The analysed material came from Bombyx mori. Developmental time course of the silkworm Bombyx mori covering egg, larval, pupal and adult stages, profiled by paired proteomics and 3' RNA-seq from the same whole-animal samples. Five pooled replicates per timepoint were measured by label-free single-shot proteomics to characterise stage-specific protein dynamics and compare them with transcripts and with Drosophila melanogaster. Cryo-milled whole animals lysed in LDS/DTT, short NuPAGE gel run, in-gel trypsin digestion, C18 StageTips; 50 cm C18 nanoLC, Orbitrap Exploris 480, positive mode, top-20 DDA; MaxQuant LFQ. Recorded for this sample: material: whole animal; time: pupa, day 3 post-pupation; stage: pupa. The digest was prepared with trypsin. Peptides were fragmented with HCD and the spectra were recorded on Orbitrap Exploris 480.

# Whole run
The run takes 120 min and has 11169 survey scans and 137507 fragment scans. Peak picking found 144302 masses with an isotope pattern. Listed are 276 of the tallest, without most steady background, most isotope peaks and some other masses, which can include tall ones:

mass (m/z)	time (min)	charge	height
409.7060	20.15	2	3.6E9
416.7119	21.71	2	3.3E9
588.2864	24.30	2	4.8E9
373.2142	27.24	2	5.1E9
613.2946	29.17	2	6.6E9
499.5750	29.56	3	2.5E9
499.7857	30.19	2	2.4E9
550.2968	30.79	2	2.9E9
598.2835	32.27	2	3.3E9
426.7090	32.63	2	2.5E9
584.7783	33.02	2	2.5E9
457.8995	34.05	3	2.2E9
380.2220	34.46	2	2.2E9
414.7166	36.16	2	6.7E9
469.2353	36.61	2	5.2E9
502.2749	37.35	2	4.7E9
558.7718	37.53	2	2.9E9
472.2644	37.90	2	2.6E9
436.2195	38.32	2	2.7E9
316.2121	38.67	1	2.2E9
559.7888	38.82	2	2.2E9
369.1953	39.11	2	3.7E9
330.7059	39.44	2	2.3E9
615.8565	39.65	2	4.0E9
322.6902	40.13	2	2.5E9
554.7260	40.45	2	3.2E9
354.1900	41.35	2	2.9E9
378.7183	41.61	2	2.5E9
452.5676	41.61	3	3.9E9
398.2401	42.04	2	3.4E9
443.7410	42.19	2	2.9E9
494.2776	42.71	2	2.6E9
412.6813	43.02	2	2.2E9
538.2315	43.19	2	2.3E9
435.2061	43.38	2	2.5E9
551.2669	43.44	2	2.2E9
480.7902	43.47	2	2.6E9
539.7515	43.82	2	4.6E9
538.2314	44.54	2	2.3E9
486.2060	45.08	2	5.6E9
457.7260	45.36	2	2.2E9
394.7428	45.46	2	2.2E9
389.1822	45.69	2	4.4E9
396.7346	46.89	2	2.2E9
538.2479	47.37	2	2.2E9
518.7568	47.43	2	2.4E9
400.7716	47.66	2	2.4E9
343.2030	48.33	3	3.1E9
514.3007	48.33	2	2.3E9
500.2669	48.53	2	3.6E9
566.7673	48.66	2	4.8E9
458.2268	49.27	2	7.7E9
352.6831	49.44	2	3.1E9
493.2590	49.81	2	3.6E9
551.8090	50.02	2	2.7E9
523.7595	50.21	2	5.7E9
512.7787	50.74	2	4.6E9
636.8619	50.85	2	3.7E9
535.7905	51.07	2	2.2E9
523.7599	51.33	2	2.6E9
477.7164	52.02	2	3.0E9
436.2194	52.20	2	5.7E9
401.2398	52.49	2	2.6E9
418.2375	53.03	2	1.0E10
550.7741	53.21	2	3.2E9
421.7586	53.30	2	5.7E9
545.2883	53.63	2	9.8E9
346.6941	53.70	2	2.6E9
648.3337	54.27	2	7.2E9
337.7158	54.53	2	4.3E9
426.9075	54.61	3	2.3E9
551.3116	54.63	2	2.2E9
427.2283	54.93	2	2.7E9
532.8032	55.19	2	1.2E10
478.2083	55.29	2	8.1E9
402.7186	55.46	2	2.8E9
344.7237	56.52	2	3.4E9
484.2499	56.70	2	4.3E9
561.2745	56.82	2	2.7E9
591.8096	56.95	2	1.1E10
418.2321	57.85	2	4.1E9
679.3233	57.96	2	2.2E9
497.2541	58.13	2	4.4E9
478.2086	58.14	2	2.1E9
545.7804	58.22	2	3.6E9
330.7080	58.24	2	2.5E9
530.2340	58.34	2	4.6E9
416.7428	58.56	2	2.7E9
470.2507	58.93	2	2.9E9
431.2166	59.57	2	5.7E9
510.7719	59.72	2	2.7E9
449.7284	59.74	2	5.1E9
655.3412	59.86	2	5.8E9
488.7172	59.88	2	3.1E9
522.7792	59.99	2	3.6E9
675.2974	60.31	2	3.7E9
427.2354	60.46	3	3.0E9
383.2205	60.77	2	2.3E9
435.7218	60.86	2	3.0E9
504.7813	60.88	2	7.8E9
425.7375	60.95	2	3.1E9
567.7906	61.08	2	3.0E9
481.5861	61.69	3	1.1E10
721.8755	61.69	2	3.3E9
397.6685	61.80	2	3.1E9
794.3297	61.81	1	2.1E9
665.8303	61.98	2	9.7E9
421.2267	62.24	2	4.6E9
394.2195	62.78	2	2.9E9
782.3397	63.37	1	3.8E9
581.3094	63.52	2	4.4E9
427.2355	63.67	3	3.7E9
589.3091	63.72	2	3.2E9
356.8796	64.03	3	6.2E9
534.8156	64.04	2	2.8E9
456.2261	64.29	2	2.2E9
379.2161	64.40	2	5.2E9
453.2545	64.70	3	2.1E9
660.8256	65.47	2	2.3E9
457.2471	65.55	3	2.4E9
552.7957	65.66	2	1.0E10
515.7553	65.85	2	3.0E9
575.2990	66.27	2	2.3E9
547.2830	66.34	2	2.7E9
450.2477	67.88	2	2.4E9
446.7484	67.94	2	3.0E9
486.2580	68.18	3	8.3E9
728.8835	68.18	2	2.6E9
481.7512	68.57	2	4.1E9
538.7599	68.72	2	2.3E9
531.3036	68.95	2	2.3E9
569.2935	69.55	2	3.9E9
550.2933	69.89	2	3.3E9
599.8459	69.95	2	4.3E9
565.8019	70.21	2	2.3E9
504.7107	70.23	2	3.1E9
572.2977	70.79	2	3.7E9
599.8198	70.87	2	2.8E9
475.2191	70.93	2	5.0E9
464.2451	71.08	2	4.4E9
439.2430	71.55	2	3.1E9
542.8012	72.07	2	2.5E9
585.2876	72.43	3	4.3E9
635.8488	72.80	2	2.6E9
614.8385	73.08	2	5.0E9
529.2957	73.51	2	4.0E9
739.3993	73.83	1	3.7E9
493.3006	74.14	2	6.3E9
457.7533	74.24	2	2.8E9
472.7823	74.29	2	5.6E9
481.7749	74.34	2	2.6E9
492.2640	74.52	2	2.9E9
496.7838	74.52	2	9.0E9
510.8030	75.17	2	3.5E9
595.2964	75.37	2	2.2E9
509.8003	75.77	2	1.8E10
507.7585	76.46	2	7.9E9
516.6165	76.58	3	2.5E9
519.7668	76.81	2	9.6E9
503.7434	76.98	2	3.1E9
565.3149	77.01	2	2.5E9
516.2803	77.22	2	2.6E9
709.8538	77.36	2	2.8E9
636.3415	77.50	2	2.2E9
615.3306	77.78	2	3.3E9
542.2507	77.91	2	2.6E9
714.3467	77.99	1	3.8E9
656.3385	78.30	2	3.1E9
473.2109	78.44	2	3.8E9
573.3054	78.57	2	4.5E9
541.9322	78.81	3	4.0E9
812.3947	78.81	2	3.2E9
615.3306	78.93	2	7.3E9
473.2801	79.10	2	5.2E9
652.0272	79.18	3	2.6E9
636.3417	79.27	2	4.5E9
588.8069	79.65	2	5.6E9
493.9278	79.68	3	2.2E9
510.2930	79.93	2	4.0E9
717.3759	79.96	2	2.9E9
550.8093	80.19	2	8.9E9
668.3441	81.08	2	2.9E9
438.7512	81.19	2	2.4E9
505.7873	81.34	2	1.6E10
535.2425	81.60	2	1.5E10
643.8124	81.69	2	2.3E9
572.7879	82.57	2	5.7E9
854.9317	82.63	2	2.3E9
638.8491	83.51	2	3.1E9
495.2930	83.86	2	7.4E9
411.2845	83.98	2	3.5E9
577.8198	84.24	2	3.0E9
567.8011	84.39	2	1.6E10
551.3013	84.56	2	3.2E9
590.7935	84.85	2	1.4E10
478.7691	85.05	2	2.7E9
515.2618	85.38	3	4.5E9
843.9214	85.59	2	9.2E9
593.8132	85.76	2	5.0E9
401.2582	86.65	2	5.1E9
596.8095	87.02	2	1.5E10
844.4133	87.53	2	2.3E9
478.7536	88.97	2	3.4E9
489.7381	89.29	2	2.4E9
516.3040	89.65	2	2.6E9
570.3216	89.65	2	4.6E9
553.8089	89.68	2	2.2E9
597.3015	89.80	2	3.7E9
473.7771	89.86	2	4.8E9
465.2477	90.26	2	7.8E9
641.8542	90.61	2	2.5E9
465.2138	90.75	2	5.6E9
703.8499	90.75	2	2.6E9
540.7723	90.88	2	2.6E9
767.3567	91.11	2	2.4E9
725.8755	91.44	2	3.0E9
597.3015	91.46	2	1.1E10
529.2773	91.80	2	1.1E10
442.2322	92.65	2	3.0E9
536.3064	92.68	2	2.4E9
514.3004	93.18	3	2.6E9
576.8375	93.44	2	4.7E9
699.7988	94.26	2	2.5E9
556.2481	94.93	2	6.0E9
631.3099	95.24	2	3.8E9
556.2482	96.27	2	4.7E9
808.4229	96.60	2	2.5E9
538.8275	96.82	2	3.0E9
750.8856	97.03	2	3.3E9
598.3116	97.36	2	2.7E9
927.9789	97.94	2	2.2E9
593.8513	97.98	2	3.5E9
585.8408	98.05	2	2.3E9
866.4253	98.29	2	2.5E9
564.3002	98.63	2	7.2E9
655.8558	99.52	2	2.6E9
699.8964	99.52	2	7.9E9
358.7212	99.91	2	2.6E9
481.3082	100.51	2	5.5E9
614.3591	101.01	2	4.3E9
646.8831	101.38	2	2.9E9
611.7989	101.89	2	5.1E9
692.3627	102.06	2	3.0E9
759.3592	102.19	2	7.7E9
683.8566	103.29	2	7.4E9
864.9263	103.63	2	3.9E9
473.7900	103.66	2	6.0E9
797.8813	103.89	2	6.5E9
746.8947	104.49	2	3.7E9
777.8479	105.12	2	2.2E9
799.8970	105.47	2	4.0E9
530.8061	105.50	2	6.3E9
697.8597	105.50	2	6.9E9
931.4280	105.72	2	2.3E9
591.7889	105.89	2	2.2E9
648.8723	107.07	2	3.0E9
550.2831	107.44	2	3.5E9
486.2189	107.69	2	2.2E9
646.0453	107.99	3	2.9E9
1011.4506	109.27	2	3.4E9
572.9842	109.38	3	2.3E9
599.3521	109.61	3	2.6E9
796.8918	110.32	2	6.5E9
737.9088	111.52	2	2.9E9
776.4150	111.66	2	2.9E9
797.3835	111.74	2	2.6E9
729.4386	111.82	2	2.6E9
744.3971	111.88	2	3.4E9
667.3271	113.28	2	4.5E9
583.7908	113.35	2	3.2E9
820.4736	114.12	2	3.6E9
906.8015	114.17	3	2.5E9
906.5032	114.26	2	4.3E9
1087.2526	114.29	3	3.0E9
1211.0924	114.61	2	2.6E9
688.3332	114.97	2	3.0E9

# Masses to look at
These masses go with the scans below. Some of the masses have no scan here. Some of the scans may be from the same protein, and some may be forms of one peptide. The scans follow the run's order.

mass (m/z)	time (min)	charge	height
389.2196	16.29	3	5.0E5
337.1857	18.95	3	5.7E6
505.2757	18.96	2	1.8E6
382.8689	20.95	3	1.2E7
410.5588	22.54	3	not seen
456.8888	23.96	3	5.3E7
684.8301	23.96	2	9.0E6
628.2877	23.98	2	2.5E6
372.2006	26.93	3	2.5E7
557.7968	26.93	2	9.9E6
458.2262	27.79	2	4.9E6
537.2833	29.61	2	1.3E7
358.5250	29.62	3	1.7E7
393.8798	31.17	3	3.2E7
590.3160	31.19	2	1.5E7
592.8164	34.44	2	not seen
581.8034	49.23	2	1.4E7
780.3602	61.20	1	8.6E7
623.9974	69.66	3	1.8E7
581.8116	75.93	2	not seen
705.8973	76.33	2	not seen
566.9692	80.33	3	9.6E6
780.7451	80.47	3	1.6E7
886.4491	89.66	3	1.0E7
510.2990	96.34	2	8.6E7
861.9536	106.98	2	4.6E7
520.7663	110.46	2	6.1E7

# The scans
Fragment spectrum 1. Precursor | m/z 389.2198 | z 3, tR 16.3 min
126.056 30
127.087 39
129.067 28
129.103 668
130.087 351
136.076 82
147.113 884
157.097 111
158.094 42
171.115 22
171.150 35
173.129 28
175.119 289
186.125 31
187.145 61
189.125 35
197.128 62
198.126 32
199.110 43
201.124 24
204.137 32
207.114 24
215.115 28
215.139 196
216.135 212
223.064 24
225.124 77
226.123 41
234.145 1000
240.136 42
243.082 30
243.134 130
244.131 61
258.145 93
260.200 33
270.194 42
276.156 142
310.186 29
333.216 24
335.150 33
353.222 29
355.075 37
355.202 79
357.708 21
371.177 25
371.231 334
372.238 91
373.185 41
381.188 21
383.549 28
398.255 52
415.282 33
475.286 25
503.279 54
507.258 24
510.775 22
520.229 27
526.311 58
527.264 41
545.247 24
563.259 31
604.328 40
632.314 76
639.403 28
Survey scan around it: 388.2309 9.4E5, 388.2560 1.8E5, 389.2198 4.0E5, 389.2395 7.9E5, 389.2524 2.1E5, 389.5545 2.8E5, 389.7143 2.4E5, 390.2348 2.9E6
Annotated peaks: b2-NH3++ at 127.087, y1-H2O at 129.103, y1-NH3 at 130.087, y1 at 147.113, y2-H2O at 258.145, b2 at 270.194, y2 at 276.156, p-NH3+++ at 383.549, b3 at 398.255, b4 at 526.311, y4 at 527.264, b5 at 639.403
Shortlist:
  RIQQIHNEK	high

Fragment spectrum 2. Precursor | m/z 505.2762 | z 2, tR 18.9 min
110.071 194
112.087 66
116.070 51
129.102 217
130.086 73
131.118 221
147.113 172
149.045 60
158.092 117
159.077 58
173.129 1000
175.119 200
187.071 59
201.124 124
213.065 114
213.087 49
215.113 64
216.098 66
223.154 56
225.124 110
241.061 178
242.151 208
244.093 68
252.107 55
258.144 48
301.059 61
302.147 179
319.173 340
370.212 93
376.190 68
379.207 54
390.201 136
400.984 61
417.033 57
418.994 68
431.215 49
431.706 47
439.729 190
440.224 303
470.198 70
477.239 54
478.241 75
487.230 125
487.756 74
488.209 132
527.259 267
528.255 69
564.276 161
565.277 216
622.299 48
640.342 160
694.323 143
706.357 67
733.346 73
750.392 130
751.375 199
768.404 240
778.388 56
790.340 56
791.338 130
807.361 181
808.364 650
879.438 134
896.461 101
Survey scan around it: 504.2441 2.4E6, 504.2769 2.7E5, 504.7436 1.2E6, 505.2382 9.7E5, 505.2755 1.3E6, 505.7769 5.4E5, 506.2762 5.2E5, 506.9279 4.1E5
Relative to scan 1, this peptide measures about 156.10 Da lighter. The peaks in common include that scan's y1 and y4. Shifted by that mass: scan 1's b3 to 242.151 (b2 here), b4 to 370.212 (b3 here).
Annotated peaks: immonium H at 110.071, y1-H2O at 129.102, y1-NH3 at 130.086, y1 at 147.113, b2-NH3 at 225.124, b2 at 242.151, y2-H2O at 258.144, b3 at 370.212, y6-NH3++ at 376.190, int. QIH at 379.207, y3 at 390.201, y7-H2O++ at 439.729, y7-NH3++ at 440.224, y4 at 527.259, y5 at 640.342, y6-H2O at 750.392, y6-NH3 at 751.375, y6 at 768.404, y7-NH3 at 879.438, y7 at 896.461
Shortlist:
  IQQIHNEK	very high

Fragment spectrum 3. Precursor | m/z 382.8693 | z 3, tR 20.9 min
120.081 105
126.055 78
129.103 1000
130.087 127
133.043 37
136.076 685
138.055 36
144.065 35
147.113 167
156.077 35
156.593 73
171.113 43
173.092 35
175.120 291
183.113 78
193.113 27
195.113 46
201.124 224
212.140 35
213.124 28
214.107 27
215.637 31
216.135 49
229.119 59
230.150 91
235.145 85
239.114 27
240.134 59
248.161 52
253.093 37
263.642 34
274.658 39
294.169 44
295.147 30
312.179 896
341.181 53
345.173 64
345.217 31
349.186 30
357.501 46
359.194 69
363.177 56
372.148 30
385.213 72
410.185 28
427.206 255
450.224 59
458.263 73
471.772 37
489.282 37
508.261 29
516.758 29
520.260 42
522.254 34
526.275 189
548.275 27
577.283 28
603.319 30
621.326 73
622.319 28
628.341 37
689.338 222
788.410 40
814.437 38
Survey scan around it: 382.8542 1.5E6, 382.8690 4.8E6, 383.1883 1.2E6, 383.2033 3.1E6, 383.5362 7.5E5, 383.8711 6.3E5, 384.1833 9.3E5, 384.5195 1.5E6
Annotated peaks: immonium Y at 136.076, y2++ at 156.593, y1 at 175.120, int. EV-CO at 201.124, b2-H2O at 212.140, b2-NH3 at 213.124, y3++ at 214.107, int. EV at 229.119, b2 at 230.150, int. DH at 253.093, y4++ at 263.642, y2-H2O at 294.169, y2 at 312.179, b3-H2O at 341.181, y5++ at 345.173, y8+++ at 349.186, b3 at 359.194, y3 at 427.206, y7-H2O++ at 450.224, b4 at 458.263, y4-H2O at 508.261, y4 at 526.275, b5-H2O at 603.319, b5 at 621.326, y5 at 689.338, y6 at 788.410
Shortlist:
  TKEVYVDHR	very high

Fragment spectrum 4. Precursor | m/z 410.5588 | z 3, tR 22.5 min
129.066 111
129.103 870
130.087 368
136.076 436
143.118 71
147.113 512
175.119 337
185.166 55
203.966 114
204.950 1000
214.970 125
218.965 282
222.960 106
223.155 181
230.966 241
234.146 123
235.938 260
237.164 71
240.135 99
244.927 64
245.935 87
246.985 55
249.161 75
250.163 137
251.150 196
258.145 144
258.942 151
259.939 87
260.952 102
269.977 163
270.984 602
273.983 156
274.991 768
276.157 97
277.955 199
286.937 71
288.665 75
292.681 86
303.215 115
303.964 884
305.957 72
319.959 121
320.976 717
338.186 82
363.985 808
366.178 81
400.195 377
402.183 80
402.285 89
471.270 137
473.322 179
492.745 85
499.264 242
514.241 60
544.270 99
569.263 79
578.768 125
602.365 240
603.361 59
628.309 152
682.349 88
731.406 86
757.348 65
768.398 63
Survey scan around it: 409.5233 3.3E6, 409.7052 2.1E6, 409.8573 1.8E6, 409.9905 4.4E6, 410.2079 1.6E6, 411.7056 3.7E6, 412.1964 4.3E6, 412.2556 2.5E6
Annotated peaks: y1 at 175.119, y4++ at 237.164, y5-H2O++ at 292.681, y2 at 303.215, b3 at 400.195, y3 at 402.285, a4 at 471.270, y4 at 473.322, b4 at 499.264, y5 at 602.365, b5 at 628.309, y6 at 731.406, b6 at 757.348
Shortlist:
  RENVEEAVKR	high

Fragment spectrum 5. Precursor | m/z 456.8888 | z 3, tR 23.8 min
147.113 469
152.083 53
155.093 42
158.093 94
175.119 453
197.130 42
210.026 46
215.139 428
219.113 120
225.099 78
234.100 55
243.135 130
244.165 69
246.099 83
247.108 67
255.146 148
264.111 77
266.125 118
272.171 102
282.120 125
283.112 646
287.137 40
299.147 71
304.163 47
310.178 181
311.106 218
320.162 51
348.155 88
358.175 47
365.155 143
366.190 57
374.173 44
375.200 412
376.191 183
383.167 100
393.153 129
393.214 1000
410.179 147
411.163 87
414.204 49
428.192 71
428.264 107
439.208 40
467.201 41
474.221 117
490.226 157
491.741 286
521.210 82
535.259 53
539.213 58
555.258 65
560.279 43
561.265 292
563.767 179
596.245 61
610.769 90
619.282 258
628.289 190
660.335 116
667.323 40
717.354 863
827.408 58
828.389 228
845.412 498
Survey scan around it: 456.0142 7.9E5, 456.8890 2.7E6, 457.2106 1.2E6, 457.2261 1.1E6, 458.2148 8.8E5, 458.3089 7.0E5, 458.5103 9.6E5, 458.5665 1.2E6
Annotated peaks: y1-NH3 at 158.093, y1 at 175.119, a2 at 215.139, int. SH at 225.099, b2 at 243.135, int. GSH-H2O at 264.111, int. HQ at 266.125, int. GSH at 282.120, y2-NH3 at 287.137, y2 at 304.163, y3-NH3 at 358.175, y3 at 375.200, int. GSHQ at 410.179, int. EGSH at 411.163, y8-H2O++ at 414.204, y4 at 490.226, y9++ at 491.741, y10++ at 535.259, y11-NH3++ at 555.258, y5 at 561.265, y11++ at 563.767, y12-H2O++ at 619.282, y12++ at 628.289, y6 at 660.335, y7 at 717.354, y8-H2O at 827.408, y8-NH3 at 828.389, y8 at 845.412
Shortlist:
  IEGSHQGVADAER	very high

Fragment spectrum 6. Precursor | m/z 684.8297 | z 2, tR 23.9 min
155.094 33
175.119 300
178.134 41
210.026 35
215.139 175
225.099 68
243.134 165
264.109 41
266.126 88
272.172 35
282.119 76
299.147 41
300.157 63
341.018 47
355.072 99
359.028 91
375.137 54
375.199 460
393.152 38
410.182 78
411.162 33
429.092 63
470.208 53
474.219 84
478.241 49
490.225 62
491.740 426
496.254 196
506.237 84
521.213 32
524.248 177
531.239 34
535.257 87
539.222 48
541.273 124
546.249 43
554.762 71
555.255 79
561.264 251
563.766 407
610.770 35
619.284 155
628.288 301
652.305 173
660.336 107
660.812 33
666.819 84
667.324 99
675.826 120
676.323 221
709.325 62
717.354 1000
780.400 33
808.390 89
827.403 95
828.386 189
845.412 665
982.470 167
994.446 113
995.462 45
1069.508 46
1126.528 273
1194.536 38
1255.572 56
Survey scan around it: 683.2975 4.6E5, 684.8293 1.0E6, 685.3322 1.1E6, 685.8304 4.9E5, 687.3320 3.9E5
The same neutral mass as scan 5, in a different charge state and at about the same time. Recurring here: that scan's y5, y6, y7, y8, y9++, y10++, y11++ and y12++.
Annotated peaks: y1 at 175.119, a2 at 215.139, int. SH at 225.099, b2 at 243.134, int. GSH-H2O at 264.109, int. HQ at 266.126, int. GSH at 282.119, b3 at 300.157, y3 at 375.199, int. GSHQ at 410.182, int. EGSH at 411.162, y4 at 490.225, y9++ at 491.740, a5 at 496.254, b5-H2O at 506.237, b5 at 524.248, y10++ at 535.257, y11-H2O++ at 554.762, y11-NH3++ at 555.255, y5 at 561.264, y11++ at 563.766, y12-H2O++ at 619.284, y12++ at 628.288, b6 at 652.305, y6 at 660.336, p-H2O++ at 675.826, p-NH3++ at 676.323, b7 at 709.325, y7 at 717.354, a8 at 780.400, b8 at 808.390, y8-H2O at 827.403, y8-NH3 at 828.386, y8 at 845.412, y9 at 982.470, y10 at 1069.508, y11 at 1126.528, b12 at 1194.536, y12 at 1255.572
Shortlist:
  IEGSHQGVADAER	very high

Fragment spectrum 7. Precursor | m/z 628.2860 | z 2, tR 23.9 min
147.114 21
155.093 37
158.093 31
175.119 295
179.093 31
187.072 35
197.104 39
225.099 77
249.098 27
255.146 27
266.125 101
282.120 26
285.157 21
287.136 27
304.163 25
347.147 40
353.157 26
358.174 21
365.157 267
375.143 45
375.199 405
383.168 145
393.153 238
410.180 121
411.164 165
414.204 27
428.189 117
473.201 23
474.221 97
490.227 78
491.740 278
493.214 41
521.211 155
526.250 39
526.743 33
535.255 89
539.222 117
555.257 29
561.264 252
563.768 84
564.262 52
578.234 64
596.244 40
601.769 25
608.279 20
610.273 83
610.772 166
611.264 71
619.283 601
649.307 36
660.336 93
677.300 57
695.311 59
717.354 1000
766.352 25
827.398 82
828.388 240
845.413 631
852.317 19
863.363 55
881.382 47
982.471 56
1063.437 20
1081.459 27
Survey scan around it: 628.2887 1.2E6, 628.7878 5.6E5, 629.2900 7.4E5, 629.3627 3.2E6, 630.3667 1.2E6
Relative to scan 5, the neutral mass is about 113.09 Da lighter. The two peak together, so the shorter may have broken off the longer in the ion source. Shared peaks include scan 5's y4, y5, y6, y7, y8, y9++, y10++ and y11++.
Annotated peaks: y1-NH3 at 158.093, y1 at 175.119, b2 at 187.072, int. SH-CO at 197.104, int. SH at 225.099, int. HQ at 266.125, int. GSH at 282.120, int. QGV at 285.157, y2-NH3 at 287.136, y2 at 304.163, int. SHQ at 353.157, y3-NH3 at 358.174, y3 at 375.199, a4 at 383.168, b4-H2O at 393.153, int. GSHQ at 410.180, b4 at 411.164, y8-H2O++ at 414.204, y4-NH3 at 473.201, y4 at 490.227, y9++ at 491.740, b5-H2O at 521.211, y10-H2O++ at 526.250, y10-NH3++ at 526.743, y10++ at 535.255, b5 at 539.222, y11-NH3++ at 555.257, y5 at 561.264, y11++ at 563.768, b6-H2O at 578.234, b6 at 596.244, p-H2O++ at 619.283, y6 at 660.336, b7-H2O at 677.300, b7 at 695.311, y7 at 717.354, b8 at 766.352, y8-H2O at 827.398, y8-NH3 at 828.388, y8 at 845.413, b9-H2O at 863.363, b9 at 881.382, y9 at 982.471, b11-H2O at 1063.437, b11 at 1081.459
Shortlist:
  EGSHQGVADAER	very high

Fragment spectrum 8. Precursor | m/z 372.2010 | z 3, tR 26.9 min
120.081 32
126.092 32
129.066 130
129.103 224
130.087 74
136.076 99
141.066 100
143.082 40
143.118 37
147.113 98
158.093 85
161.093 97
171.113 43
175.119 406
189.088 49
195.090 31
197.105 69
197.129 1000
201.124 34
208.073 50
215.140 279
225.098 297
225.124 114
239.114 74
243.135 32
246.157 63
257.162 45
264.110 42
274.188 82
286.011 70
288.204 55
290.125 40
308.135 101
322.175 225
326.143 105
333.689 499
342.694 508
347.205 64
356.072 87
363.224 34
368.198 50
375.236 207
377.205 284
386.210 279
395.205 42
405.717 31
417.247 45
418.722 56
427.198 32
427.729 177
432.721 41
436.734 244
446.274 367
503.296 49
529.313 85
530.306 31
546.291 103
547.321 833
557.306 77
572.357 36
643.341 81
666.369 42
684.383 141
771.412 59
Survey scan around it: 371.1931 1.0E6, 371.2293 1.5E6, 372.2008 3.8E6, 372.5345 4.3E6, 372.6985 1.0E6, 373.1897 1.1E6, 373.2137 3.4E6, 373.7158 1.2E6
Annotated peaks: y1-NH3 at 158.093, int. TS-CO at 161.093, y1 at 175.119, int. TS at 189.088, int. SH-CO at 197.105, int. TV at 201.124, a2 at 215.140, int. SH at 225.098, b2-H2O at 225.124, int. HT at 239.114, b2 at 243.135, y2-NH3 at 257.162, y2 at 274.188, y6-H2O++ at 333.689, y6++ at 342.694, y3 at 375.236, y7-H2O++ at 377.205, y7++ at 386.210, int. TSHT at 427.198, y8-H2O++ at 427.729, y8++ at 436.734, y4 at 446.274, y5-H2O at 529.313, y5 at 547.321, y6-H2O at 666.369, y6 at 684.383, y7 at 771.412
Shortlist:
  ELTSHTATVR	very high

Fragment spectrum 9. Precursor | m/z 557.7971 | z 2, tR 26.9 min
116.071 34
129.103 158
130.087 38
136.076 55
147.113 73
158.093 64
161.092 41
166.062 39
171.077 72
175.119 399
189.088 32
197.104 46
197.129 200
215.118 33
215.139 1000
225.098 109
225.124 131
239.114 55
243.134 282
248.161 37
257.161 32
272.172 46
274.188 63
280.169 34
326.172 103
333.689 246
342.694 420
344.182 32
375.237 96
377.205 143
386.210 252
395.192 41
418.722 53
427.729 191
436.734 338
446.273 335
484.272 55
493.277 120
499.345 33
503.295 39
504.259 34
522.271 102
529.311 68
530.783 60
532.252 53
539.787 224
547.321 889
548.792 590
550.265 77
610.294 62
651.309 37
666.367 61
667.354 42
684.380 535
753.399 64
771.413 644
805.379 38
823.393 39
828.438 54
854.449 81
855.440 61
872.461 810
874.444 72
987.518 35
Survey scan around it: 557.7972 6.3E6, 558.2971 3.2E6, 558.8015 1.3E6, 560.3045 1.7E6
Same neutral mass as scan 8, in a different charge state and at about the same time. Shared peaks include that scan's y3, y4, y5, y6, y6++, y7, y7++ and y8++.
Annotated peaks: y1-NH3 at 158.093, int. TS-CO at 161.092, int. TS-H2O at 171.077, y1 at 175.119, int. TS at 189.088, int. SH-CO at 197.104, a2 at 215.139, int. SH at 225.098, b2-H2O at 225.124, int. HT at 239.114, b2 at 243.134, y2-NH3 at 257.161, y2 at 274.188, b3-H2O at 326.172, y6-H2O++ at 333.689, y6++ at 342.694, b3 at 344.182, y3 at 375.237, y7-H2O++ at 377.205, y7++ at 386.210, y8-H2O++ at 427.729, y8++ at 436.734, y4 at 446.273, y9-H2O++ at 484.272, y9++ at 493.277, y5-H2O at 529.311, y5 at 547.321, p-H2O++ at 548.792, b5-H2O at 550.265, b6-H2O at 651.309, y6-H2O at 666.367, y6-NH3 at 667.354, y6 at 684.380, y7-H2O at 753.399, y7 at 771.413, b8-H2O at 823.393, y8-H2O at 854.449, y8-NH3 at 855.440, y8 at 872.461
Shortlist:
  ELTSHTATVR	very high

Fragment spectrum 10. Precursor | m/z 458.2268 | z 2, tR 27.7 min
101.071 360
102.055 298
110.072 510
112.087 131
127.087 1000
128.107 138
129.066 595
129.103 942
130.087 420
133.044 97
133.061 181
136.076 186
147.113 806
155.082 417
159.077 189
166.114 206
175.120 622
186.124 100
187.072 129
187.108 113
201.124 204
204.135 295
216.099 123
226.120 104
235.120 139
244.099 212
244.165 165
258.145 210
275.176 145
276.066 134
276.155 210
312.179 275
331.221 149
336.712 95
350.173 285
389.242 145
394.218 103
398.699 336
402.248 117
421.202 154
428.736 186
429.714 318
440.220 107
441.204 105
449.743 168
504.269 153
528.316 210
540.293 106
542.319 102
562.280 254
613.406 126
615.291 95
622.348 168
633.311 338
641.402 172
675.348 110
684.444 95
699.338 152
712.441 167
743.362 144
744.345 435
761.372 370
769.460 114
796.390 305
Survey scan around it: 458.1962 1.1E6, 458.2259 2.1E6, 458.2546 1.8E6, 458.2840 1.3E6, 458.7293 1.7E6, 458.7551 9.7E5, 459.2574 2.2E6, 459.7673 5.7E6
Annotated peaks: immonium Q at 101.071, immonium E at 102.055, a2 at 127.087, y1-H2O at 129.103, y1-NH3 at 130.087, y1 at 147.113, b2 at 155.082, y2-H2O at 258.145, y2 at 276.155, y3 at 389.242, y7-NH3++ at 421.202, y7++ at 429.714, y4 at 504.269, y5-H2O at 615.291, y5 at 633.311, y6-H2O at 743.362, y6-NH3 at 744.345, y6 at 761.372
Shortlist:
  GPQEDIEK	very high

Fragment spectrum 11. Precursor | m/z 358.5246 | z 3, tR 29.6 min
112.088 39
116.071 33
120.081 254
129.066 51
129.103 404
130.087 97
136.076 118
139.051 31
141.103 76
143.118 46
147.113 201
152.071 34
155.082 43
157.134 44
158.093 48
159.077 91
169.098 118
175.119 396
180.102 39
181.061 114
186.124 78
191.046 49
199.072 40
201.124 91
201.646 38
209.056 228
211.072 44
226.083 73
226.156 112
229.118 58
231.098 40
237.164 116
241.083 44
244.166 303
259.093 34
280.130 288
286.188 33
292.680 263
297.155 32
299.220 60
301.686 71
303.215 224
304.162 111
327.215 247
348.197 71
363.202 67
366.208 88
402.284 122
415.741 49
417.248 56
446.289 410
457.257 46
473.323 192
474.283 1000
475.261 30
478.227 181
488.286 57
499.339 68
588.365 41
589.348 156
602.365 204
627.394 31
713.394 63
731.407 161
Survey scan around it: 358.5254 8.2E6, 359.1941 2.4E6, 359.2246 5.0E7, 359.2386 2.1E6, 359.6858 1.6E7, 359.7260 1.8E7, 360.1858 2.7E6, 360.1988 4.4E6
Against scan 4, the neutral mass is about 156.10 Da lighter. Recurring here: scan 4's y1, y2, y3, y4, y4++, y5 and y6.
Annotated peaks: immonium R-NH3 at 112.088, y1-NH3 at 158.093, y1 at 175.119, y3++ at 201.646, b2-H2O at 226.083, y4++ at 237.164, y2-NH3 at 286.188, y5-H2O++ at 292.680, y5++ at 301.686, y2 at 303.215, y6++ at 366.208, y3 at 402.284, y7++ at 415.741, y4 at 473.323, y5 at 602.365, y6-H2O at 713.394, y6 at 731.407
Shortlist:
  ENVEEAVKR	very high

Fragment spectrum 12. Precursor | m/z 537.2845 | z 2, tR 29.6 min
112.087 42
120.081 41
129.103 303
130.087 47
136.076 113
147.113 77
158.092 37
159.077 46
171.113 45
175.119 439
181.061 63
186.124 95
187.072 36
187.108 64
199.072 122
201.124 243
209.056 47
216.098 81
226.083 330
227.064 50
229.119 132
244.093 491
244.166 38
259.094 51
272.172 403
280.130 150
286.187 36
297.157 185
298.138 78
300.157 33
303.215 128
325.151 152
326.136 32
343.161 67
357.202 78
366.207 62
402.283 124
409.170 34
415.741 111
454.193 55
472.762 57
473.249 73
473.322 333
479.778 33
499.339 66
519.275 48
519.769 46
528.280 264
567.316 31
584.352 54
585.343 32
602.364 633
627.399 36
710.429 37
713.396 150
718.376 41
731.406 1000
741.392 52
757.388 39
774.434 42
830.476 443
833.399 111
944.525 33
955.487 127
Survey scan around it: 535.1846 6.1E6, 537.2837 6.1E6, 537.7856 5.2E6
The same neutral mass as scan 11, at another charge and at about the same time. Shared peaks include that scan's y1, y2, y3, y4, y5, y6, y6++ and y7++.
Annotated peaks: immonium R-NH3 at 112.087, y1-NH3 at 158.092, int. AV at 171.113, y1 at 175.119, int. VE-CO at 201.124, a2 at 216.098, b2-H2O at 226.083, b2-NH3 at 227.064, int. VE at 229.119, b2 at 244.093, int. EE at 259.094, y2-NH3 at 286.187, int. EAV at 300.157, y2 at 303.215, b3-H2O at 325.151, b3-NH3 at 326.136, b3 at 343.161, y6-H2O++ at 357.202, y6++ at 366.207, y3 at 402.283, y7++ at 415.741, b4-H2O at 454.193, y8++ at 472.762, y4 at 473.322, p-H2O++ at 528.280, y5-H2O at 584.352, y5-NH3 at 585.343, y5 at 602.364, y6-H2O at 713.396, y6 at 731.406, y7 at 830.476, y8 at 944.525
Shortlist:
  ENVEEAVKR	very high

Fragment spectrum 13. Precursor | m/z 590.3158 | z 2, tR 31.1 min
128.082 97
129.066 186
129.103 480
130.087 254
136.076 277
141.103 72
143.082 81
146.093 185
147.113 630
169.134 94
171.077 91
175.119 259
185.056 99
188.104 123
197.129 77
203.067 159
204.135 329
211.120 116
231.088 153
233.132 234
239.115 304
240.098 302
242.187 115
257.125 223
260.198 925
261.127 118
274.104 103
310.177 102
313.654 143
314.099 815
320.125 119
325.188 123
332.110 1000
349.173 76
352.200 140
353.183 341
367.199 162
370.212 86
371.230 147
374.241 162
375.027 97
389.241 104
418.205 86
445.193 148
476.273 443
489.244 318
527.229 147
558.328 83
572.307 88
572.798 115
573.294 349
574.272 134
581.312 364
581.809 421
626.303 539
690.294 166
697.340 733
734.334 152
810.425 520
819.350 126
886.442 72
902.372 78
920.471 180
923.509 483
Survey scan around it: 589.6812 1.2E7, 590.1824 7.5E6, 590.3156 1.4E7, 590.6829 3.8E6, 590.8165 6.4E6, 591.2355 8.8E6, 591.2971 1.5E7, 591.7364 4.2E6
Annotated peaks: y1 at 175.119, b2-H2O at 239.115, b2-NH3 at 240.098, b2 at 257.125, y5++ at 313.654, y6++ at 349.173, b3-H2O at 352.200, b3-NH3 at 353.183, b3 at 370.212, y3 at 418.205, y4 at 489.244, p-H2O++ at 581.312, p-NH3++ at 581.809, y5 at 626.303, y6 at 697.340, y7 at 810.425, y8 at 923.509
Shortlist:
  QQLLAHANER	very high

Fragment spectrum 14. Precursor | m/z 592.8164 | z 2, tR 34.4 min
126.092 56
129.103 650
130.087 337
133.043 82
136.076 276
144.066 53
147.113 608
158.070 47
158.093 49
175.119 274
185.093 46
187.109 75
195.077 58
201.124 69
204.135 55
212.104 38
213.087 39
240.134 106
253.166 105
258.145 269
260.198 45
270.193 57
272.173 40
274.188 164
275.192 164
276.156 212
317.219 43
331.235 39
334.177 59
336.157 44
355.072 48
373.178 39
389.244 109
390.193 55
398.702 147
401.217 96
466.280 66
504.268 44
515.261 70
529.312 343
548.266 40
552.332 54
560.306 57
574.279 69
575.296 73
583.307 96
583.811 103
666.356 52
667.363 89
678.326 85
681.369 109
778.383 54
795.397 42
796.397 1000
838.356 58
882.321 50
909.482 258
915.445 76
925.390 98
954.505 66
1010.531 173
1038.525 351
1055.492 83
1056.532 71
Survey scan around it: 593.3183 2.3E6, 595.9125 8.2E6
Compared with scan 10, this peptide measures about 269.18 Da heavier. Recurring here: that scan's y1, y2, y3 and y4.
Annotated peaks: y1-H2O at 129.103, y1-NH3 at 130.087, y1 at 147.113, b2-NH3 at 253.166, y2-H2O at 258.145, b2 at 270.193, y2 at 276.156, y3 at 389.244, b7-NH3++ at 390.193, b7++ at 398.702, y4 at 504.268, b5 at 552.332, p-H2O++ at 583.811, b6 at 681.369, b7-H2O at 778.383, b7 at 796.397, b8 at 909.482, y8 at 915.445, a9 at 1010.531, b9 at 1038.525
Shortlist:
  LRGPQEDIEK	very high

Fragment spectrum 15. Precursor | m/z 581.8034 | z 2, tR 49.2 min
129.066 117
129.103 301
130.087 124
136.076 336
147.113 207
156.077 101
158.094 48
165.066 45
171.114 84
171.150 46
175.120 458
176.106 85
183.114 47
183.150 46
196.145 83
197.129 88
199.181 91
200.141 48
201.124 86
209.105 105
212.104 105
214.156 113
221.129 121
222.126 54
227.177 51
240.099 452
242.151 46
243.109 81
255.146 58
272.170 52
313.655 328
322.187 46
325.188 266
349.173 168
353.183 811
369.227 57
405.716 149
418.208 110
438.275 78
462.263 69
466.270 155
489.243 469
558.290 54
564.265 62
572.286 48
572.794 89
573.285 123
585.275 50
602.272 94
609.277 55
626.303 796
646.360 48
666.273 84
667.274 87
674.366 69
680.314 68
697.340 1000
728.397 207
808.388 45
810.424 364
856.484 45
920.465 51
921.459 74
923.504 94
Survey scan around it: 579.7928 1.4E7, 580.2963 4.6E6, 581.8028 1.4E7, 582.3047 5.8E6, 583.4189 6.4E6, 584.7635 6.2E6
Relative to scan 13, this peptide measures about 17.02 Da lighter. Shared peaks include that scan's y3, y4, y5, y5++, y6, y6++, y7 and y8. Moved by the same mass: that scan's b2 to 240.099, b3 to 353.183.
Annotated peaks: y1-NH3 at 158.094, y1 at 175.120, int. LL-CO at 199.181, int. AH at 209.105, a2 at 212.104, int. QL-CO at 214.156, int. LL at 227.177, b2 at 240.099, int. QL at 242.151, y5++ at 313.655, int. LAH at 322.187, a3 at 325.188, y6++ at 349.173, b3 at 353.183, y7++ at 405.716, y3 at 418.208, a4 at 438.275, y8++ at 462.263, b4 at 466.270, y4 at 489.243, p-H2O++ at 572.794, p-NH3++ at 573.285, y5-NH3 at 609.277, y5 at 626.303, b6 at 674.366, y6-NH3 at 680.314, y6 at 697.340, y7 at 810.424, y8 at 923.504
Shortlist:
  (-17.03)-QQLLAHANER	very high

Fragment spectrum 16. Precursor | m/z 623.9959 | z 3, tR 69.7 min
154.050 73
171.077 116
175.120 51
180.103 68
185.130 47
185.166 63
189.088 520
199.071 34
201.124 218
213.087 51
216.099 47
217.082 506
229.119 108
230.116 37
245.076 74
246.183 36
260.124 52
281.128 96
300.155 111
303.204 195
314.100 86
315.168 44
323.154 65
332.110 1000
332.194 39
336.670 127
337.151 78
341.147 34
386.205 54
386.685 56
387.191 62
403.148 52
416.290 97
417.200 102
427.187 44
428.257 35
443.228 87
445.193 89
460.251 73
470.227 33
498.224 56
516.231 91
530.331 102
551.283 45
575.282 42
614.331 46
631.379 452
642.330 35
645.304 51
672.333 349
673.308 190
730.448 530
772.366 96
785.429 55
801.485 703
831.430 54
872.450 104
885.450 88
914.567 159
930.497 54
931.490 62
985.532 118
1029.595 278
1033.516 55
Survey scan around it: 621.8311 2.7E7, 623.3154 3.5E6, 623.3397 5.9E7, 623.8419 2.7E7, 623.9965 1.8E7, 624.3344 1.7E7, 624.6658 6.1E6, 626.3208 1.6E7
Annotated peaks: y3-NH3 at 315.168, y3 at 332.194, y6++ at 336.670, b5++ at 337.151, b6++ at 386.685, b7++ at 443.228, y4 at 460.251, y5 at 575.282, y6 at 672.333, b6 at 772.366, y8 at 872.450, b7 at 885.450, y9 at 985.532
Shortlist:
  DKYEHVLISLPDQGQK	very high

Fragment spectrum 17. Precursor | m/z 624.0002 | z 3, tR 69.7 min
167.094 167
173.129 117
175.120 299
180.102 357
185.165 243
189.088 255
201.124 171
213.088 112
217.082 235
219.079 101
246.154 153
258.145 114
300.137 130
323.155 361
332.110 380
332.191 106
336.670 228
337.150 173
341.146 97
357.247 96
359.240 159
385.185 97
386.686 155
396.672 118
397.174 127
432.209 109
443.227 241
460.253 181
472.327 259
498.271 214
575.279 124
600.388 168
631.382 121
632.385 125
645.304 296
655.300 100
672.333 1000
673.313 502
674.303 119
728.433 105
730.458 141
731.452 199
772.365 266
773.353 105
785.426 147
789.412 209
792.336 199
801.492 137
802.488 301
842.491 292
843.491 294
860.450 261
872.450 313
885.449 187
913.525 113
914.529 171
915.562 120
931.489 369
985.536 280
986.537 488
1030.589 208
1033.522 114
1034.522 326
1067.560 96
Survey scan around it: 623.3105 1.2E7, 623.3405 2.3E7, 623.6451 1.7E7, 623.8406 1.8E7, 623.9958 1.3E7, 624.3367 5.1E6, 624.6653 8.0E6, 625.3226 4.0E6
Same precursor as scan 16 and at about the same time. Shared peaks include that scan's b7++, y3, y4, y5, y6, y6++, y8 and y9.
Annotated peaks: y2-NH3 at 258.145, y3 at 332.191, y6++ at 336.670, b5++ at 337.150, int. PDQ at 341.146, b6++ at 386.686, b7++ at 443.227, y4 at 460.253, y5 at 575.279, y6-NH3 at 655.300, y6 at 672.333, b6 at 772.365, y8 at 872.450, b7 at 885.449, y9 at 985.536, b9-H2O at 1067.560
Shortlist:
  DKYEHVLISLPDQGQK	high

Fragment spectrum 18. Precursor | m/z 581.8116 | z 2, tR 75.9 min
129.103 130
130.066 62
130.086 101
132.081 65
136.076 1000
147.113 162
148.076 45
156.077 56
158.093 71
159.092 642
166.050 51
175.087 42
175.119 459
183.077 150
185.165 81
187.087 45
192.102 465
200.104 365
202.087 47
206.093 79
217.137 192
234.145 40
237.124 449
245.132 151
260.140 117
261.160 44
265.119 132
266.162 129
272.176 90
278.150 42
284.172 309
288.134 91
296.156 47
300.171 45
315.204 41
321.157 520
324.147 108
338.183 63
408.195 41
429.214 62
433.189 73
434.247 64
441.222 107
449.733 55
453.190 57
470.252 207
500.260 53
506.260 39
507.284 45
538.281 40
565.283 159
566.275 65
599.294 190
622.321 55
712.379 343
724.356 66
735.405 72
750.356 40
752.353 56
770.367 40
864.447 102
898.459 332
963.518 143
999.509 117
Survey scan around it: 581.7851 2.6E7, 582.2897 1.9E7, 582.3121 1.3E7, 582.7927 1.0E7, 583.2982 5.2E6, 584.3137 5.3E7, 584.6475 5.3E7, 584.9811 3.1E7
Annotated peaks: y1-H2O at 129.103, y1-NH3 at 130.086, y1 at 147.113, b2-NH3 at 183.077, b2 at 200.104, y5 at 622.321, y6 at 735.405, b7-H2O at 752.353, b7 at 770.367, y7 at 864.447, y8 at 963.518
Shortlist:
  AQVELDNFVK	high

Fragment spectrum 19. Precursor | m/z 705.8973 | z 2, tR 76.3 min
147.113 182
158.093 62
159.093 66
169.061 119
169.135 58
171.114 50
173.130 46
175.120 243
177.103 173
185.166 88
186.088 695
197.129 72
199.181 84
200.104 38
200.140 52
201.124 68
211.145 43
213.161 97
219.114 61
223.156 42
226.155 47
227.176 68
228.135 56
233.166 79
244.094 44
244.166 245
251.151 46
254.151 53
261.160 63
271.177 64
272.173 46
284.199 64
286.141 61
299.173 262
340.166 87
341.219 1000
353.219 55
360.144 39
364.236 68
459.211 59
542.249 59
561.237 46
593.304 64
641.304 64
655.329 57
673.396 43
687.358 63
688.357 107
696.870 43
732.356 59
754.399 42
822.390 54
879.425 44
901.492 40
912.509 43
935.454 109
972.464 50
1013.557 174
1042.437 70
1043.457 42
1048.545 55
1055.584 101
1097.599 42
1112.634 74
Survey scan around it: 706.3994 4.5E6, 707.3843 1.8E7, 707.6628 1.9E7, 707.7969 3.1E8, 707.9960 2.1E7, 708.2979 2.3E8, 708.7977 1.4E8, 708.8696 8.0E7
Annotated peaks: y1 at 147.113, a2 at 158.093, b2-NH3 at 169.061, int. VT-CO at 173.130, int. IV-CO at 185.166, b2 at 186.088, int. NI-CO at 200.140, int. VT at 201.124, int. IP at 211.145, int. IV at 213.161, y2-H2O at 226.155, int. NI at 228.135, y2 at 244.166, a3 at 271.177, b3 at 299.173, y3 at 341.219, int. TEE at 360.144, int. VTEE at 459.211, y8 at 912.509, y9 at 1013.557, y10 at 1112.634
Shortlist:
  ANIVTEEVTIPPK	very high

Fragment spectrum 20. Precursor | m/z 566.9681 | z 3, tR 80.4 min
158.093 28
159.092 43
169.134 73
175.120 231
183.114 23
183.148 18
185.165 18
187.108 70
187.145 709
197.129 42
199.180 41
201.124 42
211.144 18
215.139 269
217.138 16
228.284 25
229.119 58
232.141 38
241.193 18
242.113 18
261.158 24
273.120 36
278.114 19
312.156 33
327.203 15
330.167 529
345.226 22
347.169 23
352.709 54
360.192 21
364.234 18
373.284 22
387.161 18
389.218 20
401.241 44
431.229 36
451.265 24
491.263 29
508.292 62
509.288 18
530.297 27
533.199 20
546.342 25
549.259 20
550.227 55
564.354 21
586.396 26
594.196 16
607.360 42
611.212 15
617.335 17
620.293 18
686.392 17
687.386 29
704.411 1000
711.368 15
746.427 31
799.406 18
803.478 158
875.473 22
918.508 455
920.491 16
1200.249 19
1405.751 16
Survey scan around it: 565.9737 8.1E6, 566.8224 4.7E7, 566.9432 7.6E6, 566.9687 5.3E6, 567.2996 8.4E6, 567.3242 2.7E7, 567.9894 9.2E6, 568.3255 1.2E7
Annotated peaks: y3++ at 187.145, a2 at 199.180, b3 at 364.234, y3 at 373.284, b4 at 451.265, b5-H2O at 546.342, b5 at 564.354, y6 at 586.396, y7 at 746.427, y8 at 875.473
Shortlist:
  LIHSIMEEC(+57.02)GGVLIK	very high
Looks chimeric with: TLDVPVYAVR/2 at m/z 566.82, with y1 at 175.120, b2 at 215.139, b3 at 330.167, y3 at 345.226, y4 at 508.292, y5 at 607.360, y6 at 704.411, y7 at 803.478, y8 at 918.508

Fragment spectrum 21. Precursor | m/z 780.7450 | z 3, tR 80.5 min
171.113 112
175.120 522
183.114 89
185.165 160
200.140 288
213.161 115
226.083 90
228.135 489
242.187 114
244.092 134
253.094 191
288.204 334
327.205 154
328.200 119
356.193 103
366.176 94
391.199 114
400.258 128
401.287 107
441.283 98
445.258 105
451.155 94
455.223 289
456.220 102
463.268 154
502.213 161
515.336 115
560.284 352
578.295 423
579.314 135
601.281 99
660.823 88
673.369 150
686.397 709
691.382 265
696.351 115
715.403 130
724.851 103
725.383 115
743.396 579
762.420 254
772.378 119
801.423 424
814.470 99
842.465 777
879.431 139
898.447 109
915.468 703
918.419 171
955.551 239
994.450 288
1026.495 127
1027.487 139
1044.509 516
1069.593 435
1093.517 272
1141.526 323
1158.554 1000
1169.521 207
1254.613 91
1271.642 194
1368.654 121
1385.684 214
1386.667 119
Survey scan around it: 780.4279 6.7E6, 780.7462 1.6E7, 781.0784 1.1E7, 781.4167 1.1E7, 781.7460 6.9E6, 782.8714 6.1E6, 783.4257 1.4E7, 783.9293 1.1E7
Annotated peaks: y1 at 175.120, int. VI-CO at 185.165, int. IN-CO at 200.140, int. VI at 213.161, int. NE-H2O at 226.083, int. IN at 228.135, b2 at 242.187, int. NE at 244.092, y2 at 288.204, int. VIN at 327.205, y3 at 401.287, y4 at 515.336, y6 at 686.397, a7 at 715.403, b7-H2O at 725.383, b7 at 743.396, y7 at 801.423, a8 at 814.470, b8 at 842.465, y8-NH3 at 898.447, y8 at 915.468, b9 at 955.551, y9-H2O at 1026.495, y9-NH3 at 1027.487, y9 at 1044.509, b10 at 1069.593, y10-NH3 at 1141.526, y10 at 1158.554, y11-NH3 at 1254.613, y11 at 1271.642, y12-NH3 at 1368.654, y12 at 1385.684
Shortlist:
  LKDETGVVININENDGNNIIR	very high

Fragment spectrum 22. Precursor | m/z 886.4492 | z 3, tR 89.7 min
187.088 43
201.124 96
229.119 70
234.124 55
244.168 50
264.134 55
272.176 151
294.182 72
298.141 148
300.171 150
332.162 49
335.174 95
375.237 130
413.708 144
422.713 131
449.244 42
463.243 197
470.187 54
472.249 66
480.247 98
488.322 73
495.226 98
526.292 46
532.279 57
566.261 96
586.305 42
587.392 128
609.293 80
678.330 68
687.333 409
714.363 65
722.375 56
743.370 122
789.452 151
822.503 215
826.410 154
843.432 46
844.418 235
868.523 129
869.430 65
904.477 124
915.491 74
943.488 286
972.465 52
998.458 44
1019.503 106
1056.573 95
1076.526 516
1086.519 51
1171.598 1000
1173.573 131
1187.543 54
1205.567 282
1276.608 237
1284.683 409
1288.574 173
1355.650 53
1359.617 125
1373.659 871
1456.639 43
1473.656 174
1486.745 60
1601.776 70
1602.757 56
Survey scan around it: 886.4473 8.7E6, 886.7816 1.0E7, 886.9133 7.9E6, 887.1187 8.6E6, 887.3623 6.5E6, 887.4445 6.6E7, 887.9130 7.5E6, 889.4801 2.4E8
Annotated peaks: int. TV at 201.124, int. ID at 229.119, int. PAE at 298.141, y3 at 375.237, b7-H2O++ at 413.708, b7++ at 422.713, b8-H2O++ at 463.243, int. PAEGD at 470.187, b8++ at 472.249, y4 at 488.322, b10++ at 586.305, y5 at 587.392, y13-H2O++ at 678.330, y13++ at 687.333, b6 at 743.370, y7 at 789.452, b7-H2O at 826.410, b7 at 844.418, y8 at 904.477, a8 at 915.491, b8 at 943.488, y9 at 1019.503, b9 at 1056.573, y10 at 1076.526, b10 at 1171.598, y11 at 1205.567, y12 at 1276.608, b11 at 1284.683, y13-H2O at 1355.650, y13 at 1373.659, y14 at 1486.745, y15 at 1601.776
Shortlist:
  IRDETQTVIDLPAEGDDSDVITVR	very high

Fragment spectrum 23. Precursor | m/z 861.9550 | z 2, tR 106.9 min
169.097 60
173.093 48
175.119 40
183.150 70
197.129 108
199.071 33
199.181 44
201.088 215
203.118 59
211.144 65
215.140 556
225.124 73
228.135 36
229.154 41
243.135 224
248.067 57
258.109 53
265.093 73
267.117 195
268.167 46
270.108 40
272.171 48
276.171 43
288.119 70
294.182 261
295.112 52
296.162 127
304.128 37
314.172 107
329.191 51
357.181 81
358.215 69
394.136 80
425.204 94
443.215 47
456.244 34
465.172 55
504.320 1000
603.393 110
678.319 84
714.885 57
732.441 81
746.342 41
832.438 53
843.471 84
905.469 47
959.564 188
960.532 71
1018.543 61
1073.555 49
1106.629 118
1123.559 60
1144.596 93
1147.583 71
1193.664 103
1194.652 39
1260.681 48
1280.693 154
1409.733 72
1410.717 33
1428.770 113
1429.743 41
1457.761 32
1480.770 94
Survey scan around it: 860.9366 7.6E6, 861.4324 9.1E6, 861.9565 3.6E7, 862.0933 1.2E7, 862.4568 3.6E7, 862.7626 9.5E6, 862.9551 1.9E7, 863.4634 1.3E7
Annotated peaks: int. AE-CO at 173.093, int. PI-CO at 183.150, int. VP at 197.129, int. AE at 201.088, int. PI at 211.144, a2 at 215.140, b2-H2O at 225.124, int. VQ at 228.135, b2 at 243.135, int. QE at 258.109, int. AES-H2O at 270.108, y2-H2O at 276.171, int. AES at 288.119, y2 at 294.182, b3-H2O at 296.162, b3 at 314.172, int. VQE at 357.181, int. PIF at 358.215, b4-H2O at 425.204, b4 at 443.215, int. VQEV at 456.244, y4 at 504.320, y5 at 603.393, y6 at 732.441, b7-H2O at 746.342, y7-NH3 at 843.471, y8 at 959.564, y9 at 1106.629, y10 at 1193.664, y11 at 1280.693, y12 at 1409.733, b13 at 1429.743, y13 at 1480.770
Shortlist:
  EIAESSFVQEVPIFK	very high

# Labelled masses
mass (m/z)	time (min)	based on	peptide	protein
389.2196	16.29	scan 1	RIQQIHNEK	K Homology domain-containing protein (A0A8R2QUL6)
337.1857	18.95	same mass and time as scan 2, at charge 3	IQQIHNEK	K Homology domain-containing protein (A0A8R2QUL6)
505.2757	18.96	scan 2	IQQIHNEK	K Homology domain-containing protein (A0A8R2QUL6)
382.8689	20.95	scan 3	TKEVYVDHR	K Homology domain-containing protein (A0A8R2QUL6)
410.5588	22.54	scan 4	RENVEEAVKR	K Homology domain-containing protein (A0A8R2QUL6)
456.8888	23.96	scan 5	IEGSHQGVADAER	K Homology domain-containing protein (A0A8R2QUL6)
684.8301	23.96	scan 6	IEGSHQGVADAER	K Homology domain-containing protein (A0A8R2QUL6)
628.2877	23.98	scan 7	EGSHQGVADAER	K Homology domain-containing protein (A0A8R2QUL6)
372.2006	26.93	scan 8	ELTSHTATVR	K Homology domain-containing protein (A0A8R2QUL6)
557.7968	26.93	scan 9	ELTSHTATVR	K Homology domain-containing protein (A0A8R2QUL6)
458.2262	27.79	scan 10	GPQEDIEK	K Homology domain-containing protein (A0A8R2QUL6)
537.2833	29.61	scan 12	ENVEEAVKR	K Homology domain-containing protein (A0A8R2QUL6)
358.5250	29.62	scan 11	ENVEEAVKR	K Homology domain-containing protein (A0A8R2QUL6)
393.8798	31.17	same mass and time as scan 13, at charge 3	QQLLAHANER	K Homology domain-containing protein (A0A8R2QUL6)
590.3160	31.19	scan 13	QQLLAHANER	K Homology domain-containing protein (A0A8R2QUL6)
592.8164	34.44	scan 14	LRGPQEDIEK	K Homology domain-containing protein (A0A8R2QUL6)
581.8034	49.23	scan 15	(-17.03)-QQLLAHANER	K Homology domain-containing protein (A0A8R2QUL6)
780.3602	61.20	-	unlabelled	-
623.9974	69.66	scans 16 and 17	DKYEHVLISLPDQGQK	K Homology domain-containing protein (A0A8R2QUL6)
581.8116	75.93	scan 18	AQVELDNFVK	K Homology domain-containing protein (A0A8R2QUL6)
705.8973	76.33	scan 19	ANIVTEEVTIPPK	K Homology domain-containing protein (A0A8R2QUL6)
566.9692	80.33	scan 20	LIHSIMEEC(+57.02)GGVLIK	K Homology domain-containing protein (A0A8R2QUL6)
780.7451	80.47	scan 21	LKDETGVVININENDGNNIIR	K Homology domain-containing protein (A0A8R2QUL6)
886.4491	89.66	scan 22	IRDETQTVIDLPAEGDDSDVITVR	K Homology domain-containing protein (A0A8R2QUL6)
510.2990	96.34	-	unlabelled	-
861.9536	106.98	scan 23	EIAESSFVQEVPIFK	K Homology domain-containing protein (A0A8R2QUL6)
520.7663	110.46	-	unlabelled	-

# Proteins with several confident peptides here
- Scans 1, 2, 3, 4, 5, 6, 7, 8, 9, 10, 11, 12, 13, 14, 15, 16, 17, 18, 19, 20, 21, 22 and 23: 18 peptides of K Homology domain-containing protein (A0A8R2QUL6). These scans cover residues 415-424, 456-489, 503-511, 529-544, 550-559, 570-584, 601-624, 627-657, 669-683 and 708-727 of its 1246 residues.